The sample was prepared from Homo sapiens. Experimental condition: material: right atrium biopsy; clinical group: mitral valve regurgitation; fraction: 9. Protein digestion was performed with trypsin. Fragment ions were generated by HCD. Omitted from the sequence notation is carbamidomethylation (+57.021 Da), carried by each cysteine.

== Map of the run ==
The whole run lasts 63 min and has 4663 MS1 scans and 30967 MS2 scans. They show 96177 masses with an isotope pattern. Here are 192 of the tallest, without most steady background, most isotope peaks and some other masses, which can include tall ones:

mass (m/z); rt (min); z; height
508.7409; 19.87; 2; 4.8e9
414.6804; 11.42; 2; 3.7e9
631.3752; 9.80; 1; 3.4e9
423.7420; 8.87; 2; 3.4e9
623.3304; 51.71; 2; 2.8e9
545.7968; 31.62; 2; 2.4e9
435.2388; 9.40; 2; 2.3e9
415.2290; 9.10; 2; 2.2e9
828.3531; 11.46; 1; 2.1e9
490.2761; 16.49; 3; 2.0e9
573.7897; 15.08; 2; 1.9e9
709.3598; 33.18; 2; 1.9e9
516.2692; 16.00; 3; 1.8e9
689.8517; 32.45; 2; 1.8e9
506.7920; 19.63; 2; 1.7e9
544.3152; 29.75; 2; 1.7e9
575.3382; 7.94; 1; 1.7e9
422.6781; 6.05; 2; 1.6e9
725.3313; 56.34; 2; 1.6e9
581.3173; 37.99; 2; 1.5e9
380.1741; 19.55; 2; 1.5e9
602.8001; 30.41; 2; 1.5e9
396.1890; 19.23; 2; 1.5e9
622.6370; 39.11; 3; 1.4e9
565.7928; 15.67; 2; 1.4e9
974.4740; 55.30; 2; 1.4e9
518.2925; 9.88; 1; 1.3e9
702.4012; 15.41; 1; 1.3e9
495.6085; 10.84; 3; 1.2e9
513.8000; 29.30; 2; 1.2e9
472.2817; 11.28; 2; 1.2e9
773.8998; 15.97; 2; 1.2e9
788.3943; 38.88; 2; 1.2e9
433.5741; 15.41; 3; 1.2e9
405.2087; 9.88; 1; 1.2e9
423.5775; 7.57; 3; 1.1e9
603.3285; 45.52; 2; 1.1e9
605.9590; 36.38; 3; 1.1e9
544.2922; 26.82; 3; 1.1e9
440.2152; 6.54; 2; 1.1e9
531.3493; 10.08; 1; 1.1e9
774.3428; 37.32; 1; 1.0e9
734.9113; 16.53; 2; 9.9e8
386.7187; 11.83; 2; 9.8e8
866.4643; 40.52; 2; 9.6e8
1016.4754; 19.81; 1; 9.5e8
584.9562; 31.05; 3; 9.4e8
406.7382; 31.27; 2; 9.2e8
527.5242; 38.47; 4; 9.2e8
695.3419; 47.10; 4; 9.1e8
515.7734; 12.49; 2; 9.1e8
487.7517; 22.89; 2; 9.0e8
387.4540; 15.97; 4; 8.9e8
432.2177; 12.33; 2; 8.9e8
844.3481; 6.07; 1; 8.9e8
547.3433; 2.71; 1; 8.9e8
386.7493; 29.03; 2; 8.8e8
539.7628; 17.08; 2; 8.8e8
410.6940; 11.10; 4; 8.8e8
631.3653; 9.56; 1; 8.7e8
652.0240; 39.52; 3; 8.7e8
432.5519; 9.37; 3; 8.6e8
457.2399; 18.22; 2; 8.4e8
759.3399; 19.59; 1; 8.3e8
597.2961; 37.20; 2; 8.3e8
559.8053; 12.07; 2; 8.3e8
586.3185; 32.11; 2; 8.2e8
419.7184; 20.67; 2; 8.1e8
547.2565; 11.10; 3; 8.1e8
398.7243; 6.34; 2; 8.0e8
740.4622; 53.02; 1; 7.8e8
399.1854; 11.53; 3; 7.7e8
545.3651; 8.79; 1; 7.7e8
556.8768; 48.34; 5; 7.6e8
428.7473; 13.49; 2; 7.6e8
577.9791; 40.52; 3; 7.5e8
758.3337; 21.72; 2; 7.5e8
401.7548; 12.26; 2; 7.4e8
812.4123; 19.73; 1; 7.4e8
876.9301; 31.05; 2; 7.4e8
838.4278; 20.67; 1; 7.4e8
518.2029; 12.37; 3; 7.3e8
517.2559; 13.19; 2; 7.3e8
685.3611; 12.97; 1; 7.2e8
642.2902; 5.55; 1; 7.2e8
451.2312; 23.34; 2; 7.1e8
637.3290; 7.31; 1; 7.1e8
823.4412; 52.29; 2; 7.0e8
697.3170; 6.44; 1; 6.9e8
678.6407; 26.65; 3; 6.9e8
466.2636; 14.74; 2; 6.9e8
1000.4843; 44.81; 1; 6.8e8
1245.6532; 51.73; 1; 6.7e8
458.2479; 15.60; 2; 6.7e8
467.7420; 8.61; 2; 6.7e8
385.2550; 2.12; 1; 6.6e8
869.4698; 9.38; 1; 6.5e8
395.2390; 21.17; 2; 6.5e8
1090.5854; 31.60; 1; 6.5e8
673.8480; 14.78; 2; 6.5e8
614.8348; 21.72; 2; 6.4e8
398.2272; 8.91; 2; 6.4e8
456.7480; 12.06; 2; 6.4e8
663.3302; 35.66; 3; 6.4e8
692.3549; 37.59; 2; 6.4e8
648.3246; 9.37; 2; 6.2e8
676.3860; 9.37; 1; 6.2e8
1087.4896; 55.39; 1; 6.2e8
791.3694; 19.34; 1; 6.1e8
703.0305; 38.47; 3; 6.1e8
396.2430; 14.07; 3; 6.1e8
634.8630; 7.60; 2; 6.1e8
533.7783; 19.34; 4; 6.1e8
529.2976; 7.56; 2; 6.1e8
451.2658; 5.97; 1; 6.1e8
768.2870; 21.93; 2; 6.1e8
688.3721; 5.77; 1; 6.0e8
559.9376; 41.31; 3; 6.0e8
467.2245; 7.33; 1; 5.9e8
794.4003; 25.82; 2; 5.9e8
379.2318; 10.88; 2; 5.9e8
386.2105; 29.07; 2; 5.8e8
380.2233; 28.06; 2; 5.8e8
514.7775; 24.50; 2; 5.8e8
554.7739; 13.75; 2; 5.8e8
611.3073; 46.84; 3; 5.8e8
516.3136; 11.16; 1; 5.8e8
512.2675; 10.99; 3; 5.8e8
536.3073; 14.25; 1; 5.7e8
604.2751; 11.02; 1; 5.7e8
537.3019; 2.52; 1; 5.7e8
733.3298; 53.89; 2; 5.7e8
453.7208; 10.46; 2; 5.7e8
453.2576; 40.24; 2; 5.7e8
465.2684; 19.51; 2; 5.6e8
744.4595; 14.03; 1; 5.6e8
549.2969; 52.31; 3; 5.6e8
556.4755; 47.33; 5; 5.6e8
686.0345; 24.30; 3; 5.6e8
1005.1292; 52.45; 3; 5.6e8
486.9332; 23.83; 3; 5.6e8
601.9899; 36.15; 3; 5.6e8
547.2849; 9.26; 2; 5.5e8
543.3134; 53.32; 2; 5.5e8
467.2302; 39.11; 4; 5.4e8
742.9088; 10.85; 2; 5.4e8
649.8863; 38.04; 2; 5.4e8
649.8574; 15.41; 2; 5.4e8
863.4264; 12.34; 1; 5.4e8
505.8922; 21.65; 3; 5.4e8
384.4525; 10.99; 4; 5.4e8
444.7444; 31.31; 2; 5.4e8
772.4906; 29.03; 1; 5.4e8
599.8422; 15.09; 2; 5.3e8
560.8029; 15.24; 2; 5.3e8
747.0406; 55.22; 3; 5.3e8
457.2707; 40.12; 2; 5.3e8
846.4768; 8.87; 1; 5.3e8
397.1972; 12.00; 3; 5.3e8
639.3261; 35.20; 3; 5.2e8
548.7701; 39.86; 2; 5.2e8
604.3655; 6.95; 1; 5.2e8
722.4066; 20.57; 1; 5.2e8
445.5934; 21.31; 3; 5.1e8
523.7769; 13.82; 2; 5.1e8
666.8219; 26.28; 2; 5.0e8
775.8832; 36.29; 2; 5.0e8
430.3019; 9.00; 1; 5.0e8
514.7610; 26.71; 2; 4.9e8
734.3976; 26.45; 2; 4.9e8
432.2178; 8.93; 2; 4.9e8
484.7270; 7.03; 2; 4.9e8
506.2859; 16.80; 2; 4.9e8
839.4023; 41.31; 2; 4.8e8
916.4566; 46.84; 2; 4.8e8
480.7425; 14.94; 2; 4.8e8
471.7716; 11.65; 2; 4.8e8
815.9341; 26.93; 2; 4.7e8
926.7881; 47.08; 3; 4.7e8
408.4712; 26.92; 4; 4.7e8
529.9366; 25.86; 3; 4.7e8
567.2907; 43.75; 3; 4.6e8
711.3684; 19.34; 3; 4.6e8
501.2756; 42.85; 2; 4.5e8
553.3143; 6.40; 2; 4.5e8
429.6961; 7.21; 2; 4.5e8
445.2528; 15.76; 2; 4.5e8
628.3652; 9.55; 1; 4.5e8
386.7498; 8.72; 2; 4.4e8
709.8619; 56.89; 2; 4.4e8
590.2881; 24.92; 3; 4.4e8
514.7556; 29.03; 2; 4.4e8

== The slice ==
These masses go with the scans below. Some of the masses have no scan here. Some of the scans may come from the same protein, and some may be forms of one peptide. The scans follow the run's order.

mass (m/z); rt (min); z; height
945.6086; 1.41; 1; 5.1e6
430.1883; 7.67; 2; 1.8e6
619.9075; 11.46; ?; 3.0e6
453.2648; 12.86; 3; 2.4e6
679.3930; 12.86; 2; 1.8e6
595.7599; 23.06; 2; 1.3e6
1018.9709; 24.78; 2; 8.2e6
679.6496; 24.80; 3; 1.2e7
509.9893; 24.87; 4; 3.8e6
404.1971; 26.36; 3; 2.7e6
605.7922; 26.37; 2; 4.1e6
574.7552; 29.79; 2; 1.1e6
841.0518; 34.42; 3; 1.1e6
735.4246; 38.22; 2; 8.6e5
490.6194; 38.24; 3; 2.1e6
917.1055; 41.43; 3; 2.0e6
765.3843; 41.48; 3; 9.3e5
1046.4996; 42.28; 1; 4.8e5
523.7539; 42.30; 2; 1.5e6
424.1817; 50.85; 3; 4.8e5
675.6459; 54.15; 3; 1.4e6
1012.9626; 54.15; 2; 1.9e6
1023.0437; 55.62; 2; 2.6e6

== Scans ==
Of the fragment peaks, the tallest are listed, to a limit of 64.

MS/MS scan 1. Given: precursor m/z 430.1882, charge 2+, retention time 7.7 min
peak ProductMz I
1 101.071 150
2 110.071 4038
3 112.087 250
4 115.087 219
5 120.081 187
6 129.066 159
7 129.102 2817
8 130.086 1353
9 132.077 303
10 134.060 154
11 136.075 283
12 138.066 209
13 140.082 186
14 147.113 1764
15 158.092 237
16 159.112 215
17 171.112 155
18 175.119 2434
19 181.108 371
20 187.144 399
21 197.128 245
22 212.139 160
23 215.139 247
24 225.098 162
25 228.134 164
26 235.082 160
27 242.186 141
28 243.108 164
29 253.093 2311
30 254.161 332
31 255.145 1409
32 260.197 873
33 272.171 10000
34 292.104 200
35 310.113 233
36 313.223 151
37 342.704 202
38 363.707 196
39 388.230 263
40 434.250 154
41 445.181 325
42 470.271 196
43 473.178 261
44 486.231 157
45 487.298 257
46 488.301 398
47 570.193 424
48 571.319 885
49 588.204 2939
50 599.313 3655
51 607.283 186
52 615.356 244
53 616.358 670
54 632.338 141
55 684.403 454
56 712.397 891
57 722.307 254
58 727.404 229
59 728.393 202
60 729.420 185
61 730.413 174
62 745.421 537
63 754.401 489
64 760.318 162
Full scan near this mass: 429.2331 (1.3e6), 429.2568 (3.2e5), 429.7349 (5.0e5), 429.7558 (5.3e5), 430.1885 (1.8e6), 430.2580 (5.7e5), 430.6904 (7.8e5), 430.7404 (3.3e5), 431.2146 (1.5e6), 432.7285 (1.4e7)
Candidates, best first:
1. HN[+0.9840]GYDPR	confident, 99%
Annotation: imm(H) 110.07, imm(R-NH3) 112.09, imm(Y) 136.08, y1-NH3 158.09, y1 175.12, a2 225.10, b2-H2O 235.08, b2 253.09, y2-H2O 254.16, y2-NH3 255.15, y2 272.17, b3-H2O 292.10, b3 310.11, a4 445.18, b4 473.18, b5-H2O 570.19, b5 588.20, y5 607.28, y6 722.31

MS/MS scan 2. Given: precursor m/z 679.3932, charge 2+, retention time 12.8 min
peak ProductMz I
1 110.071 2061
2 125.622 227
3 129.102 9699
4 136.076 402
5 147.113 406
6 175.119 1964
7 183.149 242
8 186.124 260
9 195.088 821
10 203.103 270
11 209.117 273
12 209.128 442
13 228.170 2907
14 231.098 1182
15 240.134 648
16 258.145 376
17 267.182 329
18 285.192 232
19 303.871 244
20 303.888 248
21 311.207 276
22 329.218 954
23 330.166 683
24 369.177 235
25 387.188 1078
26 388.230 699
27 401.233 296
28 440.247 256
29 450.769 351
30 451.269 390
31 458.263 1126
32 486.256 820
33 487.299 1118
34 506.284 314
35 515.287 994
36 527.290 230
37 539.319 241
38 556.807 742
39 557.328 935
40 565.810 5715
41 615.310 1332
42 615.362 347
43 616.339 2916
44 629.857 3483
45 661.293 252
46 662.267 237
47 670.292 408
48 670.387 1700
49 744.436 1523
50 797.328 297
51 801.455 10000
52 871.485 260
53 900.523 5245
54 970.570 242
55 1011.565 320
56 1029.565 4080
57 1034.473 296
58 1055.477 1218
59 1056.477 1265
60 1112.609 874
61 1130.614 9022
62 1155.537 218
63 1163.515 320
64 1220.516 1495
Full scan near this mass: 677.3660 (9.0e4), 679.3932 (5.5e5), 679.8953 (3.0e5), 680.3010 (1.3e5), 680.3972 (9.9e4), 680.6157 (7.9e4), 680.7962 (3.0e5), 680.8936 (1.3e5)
Candidates, best first:
1. VKTEVGKEVAAAR	confident, 99%
Annotation: y1 175.12, int GK 186.12, int TE-CO 203.10, b2 228.17, int TE 231.10, int KE-H2O 240.13, int KE 258.15, int VGK 285.19, b3-H2O 311.21, b3 329.22, int TEV 330.17, int TEVG 387.19, y4 388.23, y8²⁺ 401.23, b4-H2O 440.25, y9²⁺ 450.77, y9²⁺ M+1 451.27, b4 458.26, y5 487.30, y10-H2O²⁺ 506.28, y10²⁺ 515.29, b5-H2O 539.32, y11-H2O²⁺ 556.81, b5 557.33, y11²⁺ 565.81, y6 616.34, y12²⁺ 629.86, precursor-H2O²⁺ 670.39, y7 744.44, y8 801.46, b8 871.49, y9 900.52, y10-H2O 1011.57, y10 1029.57, y11 1130.61

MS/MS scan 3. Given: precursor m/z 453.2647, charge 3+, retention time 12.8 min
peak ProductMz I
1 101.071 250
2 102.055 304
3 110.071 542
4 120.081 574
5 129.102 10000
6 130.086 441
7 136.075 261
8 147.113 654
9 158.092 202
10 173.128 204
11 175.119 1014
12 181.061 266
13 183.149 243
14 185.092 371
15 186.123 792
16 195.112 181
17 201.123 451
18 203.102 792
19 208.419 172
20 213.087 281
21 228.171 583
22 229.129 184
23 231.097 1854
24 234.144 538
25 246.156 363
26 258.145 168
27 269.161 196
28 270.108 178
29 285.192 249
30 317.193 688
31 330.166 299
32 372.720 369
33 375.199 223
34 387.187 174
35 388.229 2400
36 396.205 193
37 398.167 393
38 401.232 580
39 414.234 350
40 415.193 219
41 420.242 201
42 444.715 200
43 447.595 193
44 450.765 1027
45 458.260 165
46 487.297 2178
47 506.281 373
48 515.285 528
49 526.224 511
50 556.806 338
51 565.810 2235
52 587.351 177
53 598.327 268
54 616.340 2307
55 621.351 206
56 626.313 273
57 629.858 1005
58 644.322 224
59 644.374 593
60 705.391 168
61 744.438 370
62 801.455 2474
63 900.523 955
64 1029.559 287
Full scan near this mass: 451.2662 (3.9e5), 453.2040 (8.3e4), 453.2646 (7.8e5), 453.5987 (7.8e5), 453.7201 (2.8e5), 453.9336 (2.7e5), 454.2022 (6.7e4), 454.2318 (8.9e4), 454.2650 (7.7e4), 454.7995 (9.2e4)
The same neutral mass as scan 2, in a different charge state and at about the same time. Recurring here: scan 2's y8, y8²⁺, y9, y9²⁺, y10, y10²⁺, y11²⁺ and y12²⁺.
Candidates, best first:
1. VKTEVGKEVAAAR	confident, 99%
Annotation: imm(E) 102.06, y1-NH3 158.09, y1 175.12, int GK 186.12, int TE-CO 203.10, int TE-H2O 213.09, b2 228.17, y2-NH3 229.13, int TE 231.10, y2 246.16, int KE 258.15, int VGK 285.19, y3 317.19, int TEV 330.17, y7²⁺ 372.72, int TEVG 387.19, y4 388.23, y8²⁺ 401.23, int EVGK 414.23, y12³⁺ 420.24, y9²⁺ 450.77, b4 458.26, y5 487.30, y10-H2O²⁺ 506.28, y10²⁺ 515.29, y11-H2O²⁺ 556.81, y11²⁺ 565.81, y6-H2O 598.33, y6 616.34, y12-NH3²⁺ 621.35, y12²⁺ 629.86, y7 744.44, y8 801.46, y9 900.52, y10 1029.56

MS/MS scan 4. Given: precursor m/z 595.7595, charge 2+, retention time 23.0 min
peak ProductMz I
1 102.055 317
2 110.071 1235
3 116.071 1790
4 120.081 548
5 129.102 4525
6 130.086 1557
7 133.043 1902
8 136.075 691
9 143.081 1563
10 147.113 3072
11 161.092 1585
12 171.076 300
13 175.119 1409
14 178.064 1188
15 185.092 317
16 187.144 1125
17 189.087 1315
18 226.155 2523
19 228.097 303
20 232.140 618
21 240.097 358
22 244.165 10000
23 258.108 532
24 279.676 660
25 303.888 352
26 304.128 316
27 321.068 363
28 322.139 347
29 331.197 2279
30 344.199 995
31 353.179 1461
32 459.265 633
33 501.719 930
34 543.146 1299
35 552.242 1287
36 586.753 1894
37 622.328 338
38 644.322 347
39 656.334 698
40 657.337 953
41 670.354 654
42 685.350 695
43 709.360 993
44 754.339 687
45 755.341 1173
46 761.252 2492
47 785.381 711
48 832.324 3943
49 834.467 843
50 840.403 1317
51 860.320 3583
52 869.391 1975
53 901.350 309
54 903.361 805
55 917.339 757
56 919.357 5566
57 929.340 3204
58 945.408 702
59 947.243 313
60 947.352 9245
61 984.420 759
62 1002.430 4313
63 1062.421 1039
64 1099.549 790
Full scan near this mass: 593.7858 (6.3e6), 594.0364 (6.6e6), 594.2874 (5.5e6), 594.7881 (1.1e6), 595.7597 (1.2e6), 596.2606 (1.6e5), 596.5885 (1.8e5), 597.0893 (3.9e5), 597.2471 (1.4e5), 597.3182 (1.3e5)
Candidates, best first:
1. STGCDFAVSPK, carrying a sodium ion in place of a proton (+21.982 Da) at an undetermined site	fairly confident, 90%
Annotation: imm(F) 120.08, y1-H2O 129.10, y1-NH3 130.09, imm(C(cam)) 133.04, y1 147.11, a2 161.09, b2-H2O 171.08, int SP 185.09, b2 189.09, y2-H2O 226.16, b3-H2O 228.10, y2 244.17, y3 331.20, y9²⁺ 501.72, b5 543.15, y10²⁺ 552.24, precursor-H2O²⁺ 586.75, b7 761.25, y7 785.38, a8 832.32, b8 860.32, a9 919.36, b9-H2O 929.34, y8 945.41, b9 947.35, y9-H2O 984.42, y9 1002.43

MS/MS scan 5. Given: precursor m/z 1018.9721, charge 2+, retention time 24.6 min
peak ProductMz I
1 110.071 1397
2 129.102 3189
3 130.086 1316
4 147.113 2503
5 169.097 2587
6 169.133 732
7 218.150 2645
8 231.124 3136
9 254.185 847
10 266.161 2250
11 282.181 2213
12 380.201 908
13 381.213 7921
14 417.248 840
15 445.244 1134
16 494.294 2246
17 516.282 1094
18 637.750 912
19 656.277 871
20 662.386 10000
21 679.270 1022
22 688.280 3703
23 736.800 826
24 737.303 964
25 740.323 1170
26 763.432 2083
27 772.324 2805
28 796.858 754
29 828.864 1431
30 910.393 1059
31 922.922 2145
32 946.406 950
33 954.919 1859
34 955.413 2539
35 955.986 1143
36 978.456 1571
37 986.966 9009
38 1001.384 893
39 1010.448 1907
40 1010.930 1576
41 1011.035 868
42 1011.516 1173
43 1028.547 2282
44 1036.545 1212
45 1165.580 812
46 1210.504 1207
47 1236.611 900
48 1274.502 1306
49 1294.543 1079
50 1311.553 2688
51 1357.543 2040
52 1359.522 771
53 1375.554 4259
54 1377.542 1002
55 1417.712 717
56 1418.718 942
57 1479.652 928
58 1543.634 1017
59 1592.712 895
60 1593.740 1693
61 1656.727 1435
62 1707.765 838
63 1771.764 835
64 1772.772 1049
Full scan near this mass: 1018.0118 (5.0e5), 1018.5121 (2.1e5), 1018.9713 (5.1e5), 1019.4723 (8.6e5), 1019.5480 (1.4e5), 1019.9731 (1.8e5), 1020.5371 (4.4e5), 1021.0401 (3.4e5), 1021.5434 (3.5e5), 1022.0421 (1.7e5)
Candidates, best first:
1. KHNNCM[+15.9949]AECLTPAIYAK	confident, 99%
Annotation: imm(H) 110.07, y1-H2O 129.10, y1-NH3 130.09, y1 147.11, int PA 169.10, y2 218.15, b2 266.16, int PAI 282.18, b3 380.20, y3 381.21, int PAIY 445.24, y4 494.29, int PAIYA 516.28, b10²⁺ 637.75, y6 662.39, b11-H2O²⁺ 679.27, b11²⁺ 688.28, b12²⁺ 736.80, b12²⁺ M+1 737.30, y7 763.43, b13²⁺ 772.32, b14²⁺ 828.86, b15²⁺ 910.39, y16-CH4SO²⁺ 922.92, y16-NH3²⁺ 946.41, y16²⁺ 954.92, y16²⁺ M+1 955.41, precursor-CH4SO²⁺ 986.97, b8 1001.38, precursor-NH3²⁺ 1010.45, y9 1036.55, y10 1165.58, b10-CH4SO 1210.50, y11 1236.61, b10 1274.50, b11-CH4SO 1311.55, b11-H2O 1357.54, b11 1375.55, b13 1543.63, y14-CH4SO 1593.74, b14 1656.73, y15-CH4SO 1707.77, y15 1771.76, y15 M+1 1772.77

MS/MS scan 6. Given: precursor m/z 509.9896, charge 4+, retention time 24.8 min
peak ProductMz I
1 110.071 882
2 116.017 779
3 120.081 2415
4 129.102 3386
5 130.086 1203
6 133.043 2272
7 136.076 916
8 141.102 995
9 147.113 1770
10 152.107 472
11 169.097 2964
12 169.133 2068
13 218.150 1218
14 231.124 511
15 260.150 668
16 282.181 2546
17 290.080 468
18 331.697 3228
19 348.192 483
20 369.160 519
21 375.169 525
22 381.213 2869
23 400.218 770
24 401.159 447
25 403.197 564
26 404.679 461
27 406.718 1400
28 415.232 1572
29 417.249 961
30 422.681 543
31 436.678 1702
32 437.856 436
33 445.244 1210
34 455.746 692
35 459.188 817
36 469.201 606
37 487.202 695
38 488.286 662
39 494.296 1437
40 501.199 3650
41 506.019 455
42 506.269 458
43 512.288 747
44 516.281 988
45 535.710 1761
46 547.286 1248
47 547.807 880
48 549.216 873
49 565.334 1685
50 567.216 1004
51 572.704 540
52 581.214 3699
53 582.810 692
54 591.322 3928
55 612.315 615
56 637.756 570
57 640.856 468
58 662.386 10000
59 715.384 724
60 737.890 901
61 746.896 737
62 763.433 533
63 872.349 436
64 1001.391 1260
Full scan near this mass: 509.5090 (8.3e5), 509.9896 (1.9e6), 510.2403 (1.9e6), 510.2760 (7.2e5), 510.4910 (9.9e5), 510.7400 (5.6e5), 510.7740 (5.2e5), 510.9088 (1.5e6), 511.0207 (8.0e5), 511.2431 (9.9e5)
The same neutral mass as scan 5, at another charge and at about the same time. Recurring here: scan 5's b8, b10²⁺, y1, y2, y3, y4, y6 and y7.
Candidates, best first:
1. KHNNCM[+15.9949]AECLTPAIYAK	confident, 99%
Annotation: imm(H) 110.07, y1-H2O 129.10, y1-NH3 130.09, imm(C(cam)) 133.04, imm(Y) 136.08, int PA-CO 141.10, y1 147.11, int PA 169.10, y2 218.15, int PAI 282.18, int EC 290.08, y6²⁺ 331.70, int AIY 348.19, int CLT 375.17, y3 381.21, b6²⁺ 401.16, b7²⁺ 436.68, int PAIY 445.24, b11³⁺ 459.19, y4 494.30, b8²⁺ 501.20, int PAIYA 516.28, y5 565.33, b9-NH3²⁺ 572.70, b9²⁺ 581.21, b10²⁺ 637.76, y6 662.39, y7 763.43, b7 872.35, b8 1001.39

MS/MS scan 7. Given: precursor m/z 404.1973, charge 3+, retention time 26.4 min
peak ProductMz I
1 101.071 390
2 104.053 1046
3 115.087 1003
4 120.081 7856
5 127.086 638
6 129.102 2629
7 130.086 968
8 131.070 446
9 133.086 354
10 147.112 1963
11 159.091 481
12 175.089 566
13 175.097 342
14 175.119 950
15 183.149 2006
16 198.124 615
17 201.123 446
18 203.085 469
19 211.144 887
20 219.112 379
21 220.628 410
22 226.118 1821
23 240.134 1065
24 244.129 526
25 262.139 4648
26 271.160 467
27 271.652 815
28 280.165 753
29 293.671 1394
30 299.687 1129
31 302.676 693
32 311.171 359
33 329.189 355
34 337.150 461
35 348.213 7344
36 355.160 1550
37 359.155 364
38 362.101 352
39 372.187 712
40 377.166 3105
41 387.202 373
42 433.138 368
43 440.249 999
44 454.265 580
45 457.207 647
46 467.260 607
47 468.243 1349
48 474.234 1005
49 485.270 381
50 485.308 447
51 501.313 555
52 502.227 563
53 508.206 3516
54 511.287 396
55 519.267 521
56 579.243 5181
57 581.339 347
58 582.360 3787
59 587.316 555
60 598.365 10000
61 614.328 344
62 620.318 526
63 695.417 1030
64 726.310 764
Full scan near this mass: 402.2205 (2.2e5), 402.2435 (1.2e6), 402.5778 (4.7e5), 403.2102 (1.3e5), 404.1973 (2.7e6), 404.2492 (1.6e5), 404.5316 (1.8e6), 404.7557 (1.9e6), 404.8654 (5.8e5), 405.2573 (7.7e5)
Candidates, best first:
1. QKDIFAMDDK	confident, 99%
Annotation: a1 101.07, imm(M) 104.05, b2-H2O²⁺ 120.08, y1-H2O 129.10, y1-NH3 130.09, y1 147.11, int AM-CO 175.09, int AM 203.09, int FA 219.11, b2-NH3 240.13, y2-H2O 244.13, y2 262.14, b3-NH3 355.16, y3-H2O 359.16, int MDD 362.10, b3 372.19, y3 377.17, int AMDD 433.14, b4-H2O 467.26, b4-NH3 468.24, b4 485.27, y4 508.21, y5 579.24, b5-H2O 614.33, y6 726.31

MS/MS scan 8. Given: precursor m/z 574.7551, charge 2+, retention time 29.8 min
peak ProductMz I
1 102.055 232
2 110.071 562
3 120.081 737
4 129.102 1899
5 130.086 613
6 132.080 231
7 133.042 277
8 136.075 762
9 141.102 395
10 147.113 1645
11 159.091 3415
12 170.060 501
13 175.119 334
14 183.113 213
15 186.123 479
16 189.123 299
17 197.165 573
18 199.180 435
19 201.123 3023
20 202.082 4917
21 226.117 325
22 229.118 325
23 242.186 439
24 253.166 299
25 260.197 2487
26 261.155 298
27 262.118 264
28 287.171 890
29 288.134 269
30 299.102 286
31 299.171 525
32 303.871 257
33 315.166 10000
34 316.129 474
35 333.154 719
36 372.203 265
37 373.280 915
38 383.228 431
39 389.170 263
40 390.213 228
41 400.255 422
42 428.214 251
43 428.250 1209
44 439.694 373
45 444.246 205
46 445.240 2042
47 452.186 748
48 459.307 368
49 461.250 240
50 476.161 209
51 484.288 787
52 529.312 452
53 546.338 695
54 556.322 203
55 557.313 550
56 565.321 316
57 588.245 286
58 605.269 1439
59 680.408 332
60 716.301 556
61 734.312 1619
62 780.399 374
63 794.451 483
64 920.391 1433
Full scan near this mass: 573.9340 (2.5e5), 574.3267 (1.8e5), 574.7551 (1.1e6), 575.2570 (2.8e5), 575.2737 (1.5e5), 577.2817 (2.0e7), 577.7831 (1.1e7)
Candidates, best first:
1. DLWECPSNK	confident, 99%
Annotation: imm(E) 102.06, y1-H2O 129.10, y1-NH3 130.09, imm(C(cam)) 133.04, y1 147.11, imm(W) 159.09, a2 201.12, b2 229.12, y2 261.16, y4-NH3 428.21, y4 445.24, y7-NH3²⁺ 452.19, int WEC 476.16, y5-NH3 588.25, y5 605.27, y6-H2O 716.30, y6 734.31, y7 920.39

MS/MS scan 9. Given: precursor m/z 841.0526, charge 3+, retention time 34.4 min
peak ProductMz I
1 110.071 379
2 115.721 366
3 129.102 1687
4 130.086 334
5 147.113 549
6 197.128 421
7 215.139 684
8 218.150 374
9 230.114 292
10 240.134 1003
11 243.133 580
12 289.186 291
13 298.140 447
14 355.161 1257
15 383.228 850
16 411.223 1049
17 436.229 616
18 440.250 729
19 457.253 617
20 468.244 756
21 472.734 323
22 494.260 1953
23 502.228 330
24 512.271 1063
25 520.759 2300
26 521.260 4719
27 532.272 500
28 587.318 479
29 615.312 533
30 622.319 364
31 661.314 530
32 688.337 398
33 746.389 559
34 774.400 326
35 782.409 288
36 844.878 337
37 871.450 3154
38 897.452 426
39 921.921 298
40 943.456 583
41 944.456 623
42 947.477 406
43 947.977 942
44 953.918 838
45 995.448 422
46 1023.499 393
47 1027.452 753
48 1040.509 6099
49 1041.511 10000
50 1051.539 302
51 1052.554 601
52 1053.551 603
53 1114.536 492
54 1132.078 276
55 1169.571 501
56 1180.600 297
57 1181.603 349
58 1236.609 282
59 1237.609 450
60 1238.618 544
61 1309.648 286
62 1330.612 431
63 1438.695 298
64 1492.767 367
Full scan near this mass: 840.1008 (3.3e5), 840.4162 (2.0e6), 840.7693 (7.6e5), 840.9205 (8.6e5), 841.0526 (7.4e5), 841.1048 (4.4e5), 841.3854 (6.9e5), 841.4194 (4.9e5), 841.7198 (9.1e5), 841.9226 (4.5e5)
Candidates, best first:
1. [-17.0265]-QKDIFAM[+15.9949]DDKSENEPIENEAAK	confident, 99%
Annotation: y1-H2O 129.10, y1-NH3 130.09, y1 147.11, y2 218.15, b2 240.13, y3 289.19, b3 355.16, y8²⁺ 436.23, a4 440.25, b4 468.24, y5 532.27, a5 587.32, b5 615.31, y6 661.31, y7 774.40, y15²⁺ 844.88, y8 871.45, b16-H2O²⁺ 921.92, y17²⁺ 953.92, b17²⁺ 995.45, y18²⁺ 1027.45, y10 1114.54, y12 1330.61

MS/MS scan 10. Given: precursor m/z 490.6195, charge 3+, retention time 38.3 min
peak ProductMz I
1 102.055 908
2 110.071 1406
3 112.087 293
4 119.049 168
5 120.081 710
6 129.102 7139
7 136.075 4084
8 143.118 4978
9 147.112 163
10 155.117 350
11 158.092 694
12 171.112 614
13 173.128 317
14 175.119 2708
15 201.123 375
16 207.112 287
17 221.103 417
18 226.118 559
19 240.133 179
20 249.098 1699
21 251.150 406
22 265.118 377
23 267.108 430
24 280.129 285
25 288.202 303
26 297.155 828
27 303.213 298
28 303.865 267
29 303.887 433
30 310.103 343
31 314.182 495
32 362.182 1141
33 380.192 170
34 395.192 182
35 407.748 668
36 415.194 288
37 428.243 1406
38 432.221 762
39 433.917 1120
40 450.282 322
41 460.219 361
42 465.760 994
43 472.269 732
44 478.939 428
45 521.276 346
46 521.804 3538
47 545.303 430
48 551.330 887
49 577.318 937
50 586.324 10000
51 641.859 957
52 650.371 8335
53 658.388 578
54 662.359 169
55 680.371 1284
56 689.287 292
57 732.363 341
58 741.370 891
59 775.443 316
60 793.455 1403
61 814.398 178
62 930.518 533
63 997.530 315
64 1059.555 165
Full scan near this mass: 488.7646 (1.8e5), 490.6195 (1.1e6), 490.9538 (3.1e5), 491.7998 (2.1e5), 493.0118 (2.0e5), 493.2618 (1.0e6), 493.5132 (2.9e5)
Candidates, best first:
1. GLKEVERLIQER	confident, 99%
Annotation: imm(E) 102.06, imm(R-NH3) 112.09, a2 143.12, y1-NH3 158.09, b2 171.11, y1 175.12, y6²⁺ 407.75, y3-NH3 415.19, y3 432.22, y10³⁺ 433.92, y7²⁺ 472.27, y8²⁺ 521.80, y4 545.30, y9-H2O²⁺ 577.32, y9²⁺ 586.32, y10-NH3²⁺ 641.86, y10²⁺ 650.37, y5 658.39

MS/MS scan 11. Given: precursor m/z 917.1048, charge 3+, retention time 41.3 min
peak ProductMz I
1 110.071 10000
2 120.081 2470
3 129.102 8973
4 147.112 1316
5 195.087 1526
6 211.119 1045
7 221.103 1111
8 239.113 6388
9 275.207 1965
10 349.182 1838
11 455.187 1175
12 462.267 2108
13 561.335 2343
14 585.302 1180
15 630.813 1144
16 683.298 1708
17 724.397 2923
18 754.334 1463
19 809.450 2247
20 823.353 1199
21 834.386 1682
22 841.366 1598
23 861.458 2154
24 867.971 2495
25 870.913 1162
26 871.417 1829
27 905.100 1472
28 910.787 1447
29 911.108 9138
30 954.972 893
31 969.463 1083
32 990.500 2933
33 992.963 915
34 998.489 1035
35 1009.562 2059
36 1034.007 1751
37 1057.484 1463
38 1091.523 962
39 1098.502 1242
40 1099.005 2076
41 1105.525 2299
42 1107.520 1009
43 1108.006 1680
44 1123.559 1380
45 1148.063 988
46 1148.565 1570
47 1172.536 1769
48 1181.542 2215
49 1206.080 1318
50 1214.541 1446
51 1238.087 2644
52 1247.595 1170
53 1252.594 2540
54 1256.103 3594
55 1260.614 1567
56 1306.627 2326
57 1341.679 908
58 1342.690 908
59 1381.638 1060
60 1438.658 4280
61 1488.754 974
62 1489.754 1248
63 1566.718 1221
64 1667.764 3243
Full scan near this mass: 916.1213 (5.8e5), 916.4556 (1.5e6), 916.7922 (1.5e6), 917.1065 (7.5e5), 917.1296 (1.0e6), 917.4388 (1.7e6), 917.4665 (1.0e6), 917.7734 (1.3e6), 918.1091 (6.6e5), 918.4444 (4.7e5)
Candidates, best first:
1. HTTDLDASKITQGQ[+0.9840]FDEHYVLSSR	confident, 98%
Annotation: imm(H) 110.07, imm(F) 120.08, a2 211.12, b2-H2O 221.10, b2 239.11, y3 349.18, b4 455.19, y4 462.27, y5 561.34, b6 683.30, y6 724.40, b7 754.33, b8-H2O 823.35, y14²⁺ 834.39, b8 841.37, y7 861.46, y23³⁺ 871.42, precursor-H2O³⁺ 911.11, y16²⁺ 954.97, b9 969.46, y8 990.50, y17²⁺ 998.49, y18²⁺ 1034.01, y19²⁺ 1091.52, y9 1105.53, y20²⁺ 1148.06, y20²⁺ M+1 1148.57, y22-NH3²⁺ 1247.60, y10 1252.59, y22²⁺ 1256.10, y23²⁺ 1306.63, y11 1381.64, y12 1438.66, y13 1566.72, y14 1667.76

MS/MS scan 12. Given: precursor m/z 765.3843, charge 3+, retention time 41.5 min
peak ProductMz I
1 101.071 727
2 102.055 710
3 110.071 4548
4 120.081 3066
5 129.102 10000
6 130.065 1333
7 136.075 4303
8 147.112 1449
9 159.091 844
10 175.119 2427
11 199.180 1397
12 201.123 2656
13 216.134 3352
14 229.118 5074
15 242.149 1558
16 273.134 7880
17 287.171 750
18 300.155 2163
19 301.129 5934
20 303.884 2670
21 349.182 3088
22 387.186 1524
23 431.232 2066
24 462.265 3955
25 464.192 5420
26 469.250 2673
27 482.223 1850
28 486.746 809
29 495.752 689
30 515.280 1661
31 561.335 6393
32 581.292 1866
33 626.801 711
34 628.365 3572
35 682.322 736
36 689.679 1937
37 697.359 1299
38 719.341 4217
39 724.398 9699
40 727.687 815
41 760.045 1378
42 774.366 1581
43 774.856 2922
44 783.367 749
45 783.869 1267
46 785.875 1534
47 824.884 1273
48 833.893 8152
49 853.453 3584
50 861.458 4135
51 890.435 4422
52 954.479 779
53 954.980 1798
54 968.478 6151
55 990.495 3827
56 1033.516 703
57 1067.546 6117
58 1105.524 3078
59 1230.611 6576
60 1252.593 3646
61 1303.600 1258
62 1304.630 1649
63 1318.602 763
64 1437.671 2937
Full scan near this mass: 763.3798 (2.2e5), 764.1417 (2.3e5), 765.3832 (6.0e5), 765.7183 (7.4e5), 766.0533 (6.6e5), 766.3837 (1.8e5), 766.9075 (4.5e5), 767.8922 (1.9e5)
Against scan 11, this peptide measures about 455.16 Da lighter. Shared peaks include that scan's y3, y4, y5, y6, y7, y8, y9 and y10.
Candidates, best first:
1. LDASKITQGQFDEHYVLSSR	confident, 99%
Annotation: imm(Q) 101.07, imm(E) 102.06, imm(H) 110.07, imm(F) 120.08, imm(Y) 136.08, y1 175.12, a2 201.12, int SK 216.13, b2 229.12, int HY-CO 273.13, int ASK 287.17, b3 300.16, int HY 301.13, y3 349.18, b4 387.19, y7²⁺ 431.23, y4 462.27, y8-H2O²⁺ 486.75, y8²⁺ 495.75, b5 515.28, y5 561.34, y10²⁺ 626.80, b6 628.37, y11-NH3²⁺ 682.32, y12²⁺ 719.34, y6 724.40, y19³⁺ 727.69, y13-H2O²⁺ 774.37, y13-NH3²⁺ 774.86, y13²⁺ 783.37, y13²⁺ M+1 783.87, b14²⁺ 785.88, y14-H2O²⁺ 824.88, y14²⁺ 833.89, y7 861.46, y15²⁺ 890.44, y16²⁺ 954.48, y8 990.50, y18²⁺ 1033.52, y9 1105.52, y10 1252.59, y12 1437.67

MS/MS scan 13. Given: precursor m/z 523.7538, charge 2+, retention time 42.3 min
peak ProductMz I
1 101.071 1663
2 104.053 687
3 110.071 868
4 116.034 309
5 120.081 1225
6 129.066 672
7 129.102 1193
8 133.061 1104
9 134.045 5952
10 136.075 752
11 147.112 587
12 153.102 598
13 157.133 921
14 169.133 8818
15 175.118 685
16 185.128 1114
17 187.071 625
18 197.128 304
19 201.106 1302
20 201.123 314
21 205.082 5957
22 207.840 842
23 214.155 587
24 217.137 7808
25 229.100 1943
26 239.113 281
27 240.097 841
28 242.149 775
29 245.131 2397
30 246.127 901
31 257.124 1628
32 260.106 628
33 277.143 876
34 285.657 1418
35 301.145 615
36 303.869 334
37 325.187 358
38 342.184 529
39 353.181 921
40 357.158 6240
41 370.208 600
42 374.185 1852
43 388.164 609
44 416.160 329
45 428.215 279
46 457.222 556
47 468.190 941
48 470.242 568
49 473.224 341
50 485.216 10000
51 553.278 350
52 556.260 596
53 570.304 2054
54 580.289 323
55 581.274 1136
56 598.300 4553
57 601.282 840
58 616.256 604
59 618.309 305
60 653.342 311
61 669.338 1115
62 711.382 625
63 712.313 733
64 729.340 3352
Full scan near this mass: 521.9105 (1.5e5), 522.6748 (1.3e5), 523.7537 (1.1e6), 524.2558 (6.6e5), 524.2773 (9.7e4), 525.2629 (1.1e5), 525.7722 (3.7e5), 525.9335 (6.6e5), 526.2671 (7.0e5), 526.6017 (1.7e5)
Candidates, best first:
1. LMPMQQIAN[+0.9840]	confident, 99%
Annotation: imm(Q) 101.07, imm(M) 104.05, y1-H2O 116.03, y1 134.05, y2-H2O 187.07, y2 205.08, a2 217.14, b2 245.13, b3 342.18, int PMQ 357.16, int QQI 370.21, int MQQ 388.16, y4-H2O 428.22, b4 473.22, int PMQQ 485.22, int PMQQI 598.30, b5 601.28, int PMQQIA 669.34, b6-NH3 712.31, b6 729.34

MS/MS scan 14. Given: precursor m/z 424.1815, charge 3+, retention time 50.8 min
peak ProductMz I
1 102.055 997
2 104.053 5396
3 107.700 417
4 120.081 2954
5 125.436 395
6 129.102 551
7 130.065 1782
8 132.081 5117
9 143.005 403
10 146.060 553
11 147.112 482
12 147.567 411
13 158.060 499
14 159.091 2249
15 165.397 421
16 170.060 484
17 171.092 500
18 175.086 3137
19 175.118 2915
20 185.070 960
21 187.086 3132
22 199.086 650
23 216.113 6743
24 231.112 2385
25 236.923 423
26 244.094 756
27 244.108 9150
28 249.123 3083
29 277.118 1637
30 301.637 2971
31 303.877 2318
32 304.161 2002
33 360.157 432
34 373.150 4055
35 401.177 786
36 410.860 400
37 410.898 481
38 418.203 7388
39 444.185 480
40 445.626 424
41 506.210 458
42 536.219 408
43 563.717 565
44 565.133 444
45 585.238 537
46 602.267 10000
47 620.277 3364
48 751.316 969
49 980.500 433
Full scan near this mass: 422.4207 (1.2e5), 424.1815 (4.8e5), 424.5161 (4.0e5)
Candidates, best first:
1. GWEFM[+15.9949]WNER	leaning, 70%
2. GWEFMW[+15.9949]NER	doubtful, 25%
Same sequence; the site is what is uncertain.
Annotation (top candidate): imm(E) 102.06, imm(M) 104.05, imm(F) 120.08, imm(W) 159.09, y1 175.12, a2 216.11, int NE 244.09, b2 244.11, int EF-CO 249.12, int EF 277.12, y2 304.16, b3 373.15, y3-NH3 401.18, y3 418.20, y5 751.32

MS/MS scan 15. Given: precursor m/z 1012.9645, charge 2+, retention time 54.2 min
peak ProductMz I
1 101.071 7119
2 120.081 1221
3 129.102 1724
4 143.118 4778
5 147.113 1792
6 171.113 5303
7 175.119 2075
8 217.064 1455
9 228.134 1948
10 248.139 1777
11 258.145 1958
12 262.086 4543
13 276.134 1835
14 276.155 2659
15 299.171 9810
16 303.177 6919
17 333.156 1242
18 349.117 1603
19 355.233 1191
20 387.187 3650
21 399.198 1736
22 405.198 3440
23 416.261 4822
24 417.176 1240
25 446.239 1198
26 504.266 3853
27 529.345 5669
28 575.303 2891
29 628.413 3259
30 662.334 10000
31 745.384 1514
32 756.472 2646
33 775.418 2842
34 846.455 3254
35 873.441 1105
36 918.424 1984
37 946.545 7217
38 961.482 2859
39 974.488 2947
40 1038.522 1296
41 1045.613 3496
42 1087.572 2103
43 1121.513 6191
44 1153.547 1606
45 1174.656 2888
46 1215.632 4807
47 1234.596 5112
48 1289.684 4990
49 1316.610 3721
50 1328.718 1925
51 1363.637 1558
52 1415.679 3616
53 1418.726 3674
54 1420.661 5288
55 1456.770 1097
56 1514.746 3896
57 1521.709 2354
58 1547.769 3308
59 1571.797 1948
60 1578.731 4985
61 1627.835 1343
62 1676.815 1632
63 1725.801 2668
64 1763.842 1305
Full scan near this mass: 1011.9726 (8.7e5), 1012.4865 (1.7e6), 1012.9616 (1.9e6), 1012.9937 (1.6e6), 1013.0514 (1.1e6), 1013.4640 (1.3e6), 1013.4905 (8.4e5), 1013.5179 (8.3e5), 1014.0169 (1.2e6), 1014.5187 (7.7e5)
Candidates, best first:
1. M[+15.9949]NSEEEDEVW[+3.9949]QVIIGAR	fairly confident, 90%
Annotation: imm(Q) 101.07, y1 175.12, b2 262.09, y3 303.18, b3 349.12, int IIGA 355.23, y4 416.26, y5 529.35, y6 628.41, y7 756.47, y8 946.55, y9 1045.61, y10 1174.66, y11 1289.68, y12 1418.73, y13 1547.77, y14 1676.82, y15 1763.84

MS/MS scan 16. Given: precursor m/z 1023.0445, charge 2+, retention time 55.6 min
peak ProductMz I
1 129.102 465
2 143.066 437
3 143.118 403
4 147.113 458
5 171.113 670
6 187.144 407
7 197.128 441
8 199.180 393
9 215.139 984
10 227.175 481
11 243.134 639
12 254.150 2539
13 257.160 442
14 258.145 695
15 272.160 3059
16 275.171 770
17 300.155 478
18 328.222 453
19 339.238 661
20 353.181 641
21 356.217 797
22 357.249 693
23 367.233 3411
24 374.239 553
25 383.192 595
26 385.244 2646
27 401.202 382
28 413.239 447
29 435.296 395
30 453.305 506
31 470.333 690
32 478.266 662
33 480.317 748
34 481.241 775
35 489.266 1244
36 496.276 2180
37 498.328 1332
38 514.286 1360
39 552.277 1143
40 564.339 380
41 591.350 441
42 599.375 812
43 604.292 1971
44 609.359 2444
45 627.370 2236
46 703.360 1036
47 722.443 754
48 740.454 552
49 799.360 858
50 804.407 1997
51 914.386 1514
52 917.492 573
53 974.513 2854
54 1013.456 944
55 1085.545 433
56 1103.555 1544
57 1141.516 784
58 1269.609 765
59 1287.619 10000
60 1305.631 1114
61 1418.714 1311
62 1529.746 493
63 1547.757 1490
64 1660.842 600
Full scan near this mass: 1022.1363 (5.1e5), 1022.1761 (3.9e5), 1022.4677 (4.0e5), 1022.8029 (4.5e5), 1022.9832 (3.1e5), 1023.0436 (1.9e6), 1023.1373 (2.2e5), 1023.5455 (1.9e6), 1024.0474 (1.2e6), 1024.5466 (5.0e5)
Candidates, best first:
1. GLTLIELW[+15.9949]EGLTVDDVQK	fairly confident, 90%
Annotation: y1-H2O 129.10, a2 143.12, y1 147.11, b2 171.11, int LT-CO 187.14, int LT-H2O 197.13, int LI-CO 199.18, int LT 215.14, int LI 227.18, int IE 243.13, b3-H2O 254.15, y2-H2O 257.16, y2-NH3 258.15, b3 272.16, y2 275.17, int EGL 300.16, int LTL 328.22, int LIE 356.22, a4 357.25, b4-H2O 367.23, y3 374.24, b4 385.24, int EGLT 401.20, a5 470.33, b5-H2O 480.32, y4 489.27, b5 498.33, y10²⁺ 552.28, a6 599.38, y5 604.29, b6-H2O 609.36, b6 627.37, y6 703.36, b7-H2O 722.44, b7 740.45, y7 804.41, y8 917.49, y9 974.51, y10-H2O 1085.55, y10 1103.56, y11-H2O 1287.62, y11 1305.63, y12 1418.71, y13-H2O 1529.75, y13 1547.76, y14 1660.84

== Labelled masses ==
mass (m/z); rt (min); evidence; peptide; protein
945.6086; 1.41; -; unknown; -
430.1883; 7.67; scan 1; HN[+0.9840]GYDPR; CKMT2 (or a close relative)
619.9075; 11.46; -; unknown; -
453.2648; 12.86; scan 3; VKTEVGKEVAAAR; APPL2
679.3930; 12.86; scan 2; VKTEVGKEVAAAR; APPL2
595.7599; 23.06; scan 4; STGCDFAVSPK with a sodium ion in place of a proton (+21.982 Da) (unlocalised); OXCT1
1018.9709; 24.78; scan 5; KHNNCM[+15.9949]AECLTPAIYAK; CKMT2
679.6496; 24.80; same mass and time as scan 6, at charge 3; KHNNCM[+15.9949]AECLTPAIYAK; CKMT2
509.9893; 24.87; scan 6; KHNNCM[+15.9949]AECLTPAIYAK; CKMT2
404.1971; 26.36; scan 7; QKDIFAMDDK; SUCLG2
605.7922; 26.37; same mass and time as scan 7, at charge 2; QKDIFAMDDK; SUCLG2
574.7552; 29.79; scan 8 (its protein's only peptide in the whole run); DLWECPSNK; CORIN (rests on one peptide)
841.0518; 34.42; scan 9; [-17.0265]-QKDIFAM[+15.9949]DDKSENEPIENEAAK; SUCLG2
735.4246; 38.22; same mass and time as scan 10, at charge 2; GLKEVERLIQER; CKMT2 (or a close relative)
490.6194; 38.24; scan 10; GLKEVERLIQER; CKMT2 (or a close relative)
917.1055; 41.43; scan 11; HTTDLDASKITQGQ[+0.9840]FDEHYVLSSR; CKMT2
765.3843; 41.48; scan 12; LDASKITQGQFDEHYVLSSR; CKMT2
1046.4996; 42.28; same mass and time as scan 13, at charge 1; LMPMQQIAN[+0.9840]; OXCT1
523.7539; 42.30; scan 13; LMPMQQIAN[+0.9840]; OXCT1
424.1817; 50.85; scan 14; GWEFM[+15.9949]WNER (site uncertain); CKMT2 (or a close relative)
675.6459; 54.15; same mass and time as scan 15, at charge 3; M[+15.9949]NSEEEDEVW[+3.9949]QVIIGAR; DIABLO
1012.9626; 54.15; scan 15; M[+15.9949]NSEEEDEVW[+3.9949]QVIIGAR; DIABLO
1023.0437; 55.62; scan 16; GLTLIELW[+15.9949]EGLTVDDVQK; OXCT1

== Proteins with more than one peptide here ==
- Scans 1, 5, 6, 10, 11, 12 and 14: 6 peptides of Creatine kinase S-type, mitochondrial (CKMT2, P17540). These scans cover residues 59-75, 131-137, 141-164 and 290-310 of its 419 residues. 3 of the peptides could also come from a close relative.
- Scans 4, 13 and 16: 3 peptides of Succinyl-CoA:3-ketoacid coenzyme A transferase 1, mitochondrial (OXCT1, P55809). These scans cover residues 483-520 of its 520 residues.
- Scans 7 and 9: 2 peptides of Succinate--CoA ligase [GDP-forming] subunit beta, mitochondrial (SUCLG2, Q96I99). These scans cover residues 270-291 of its 432 residues.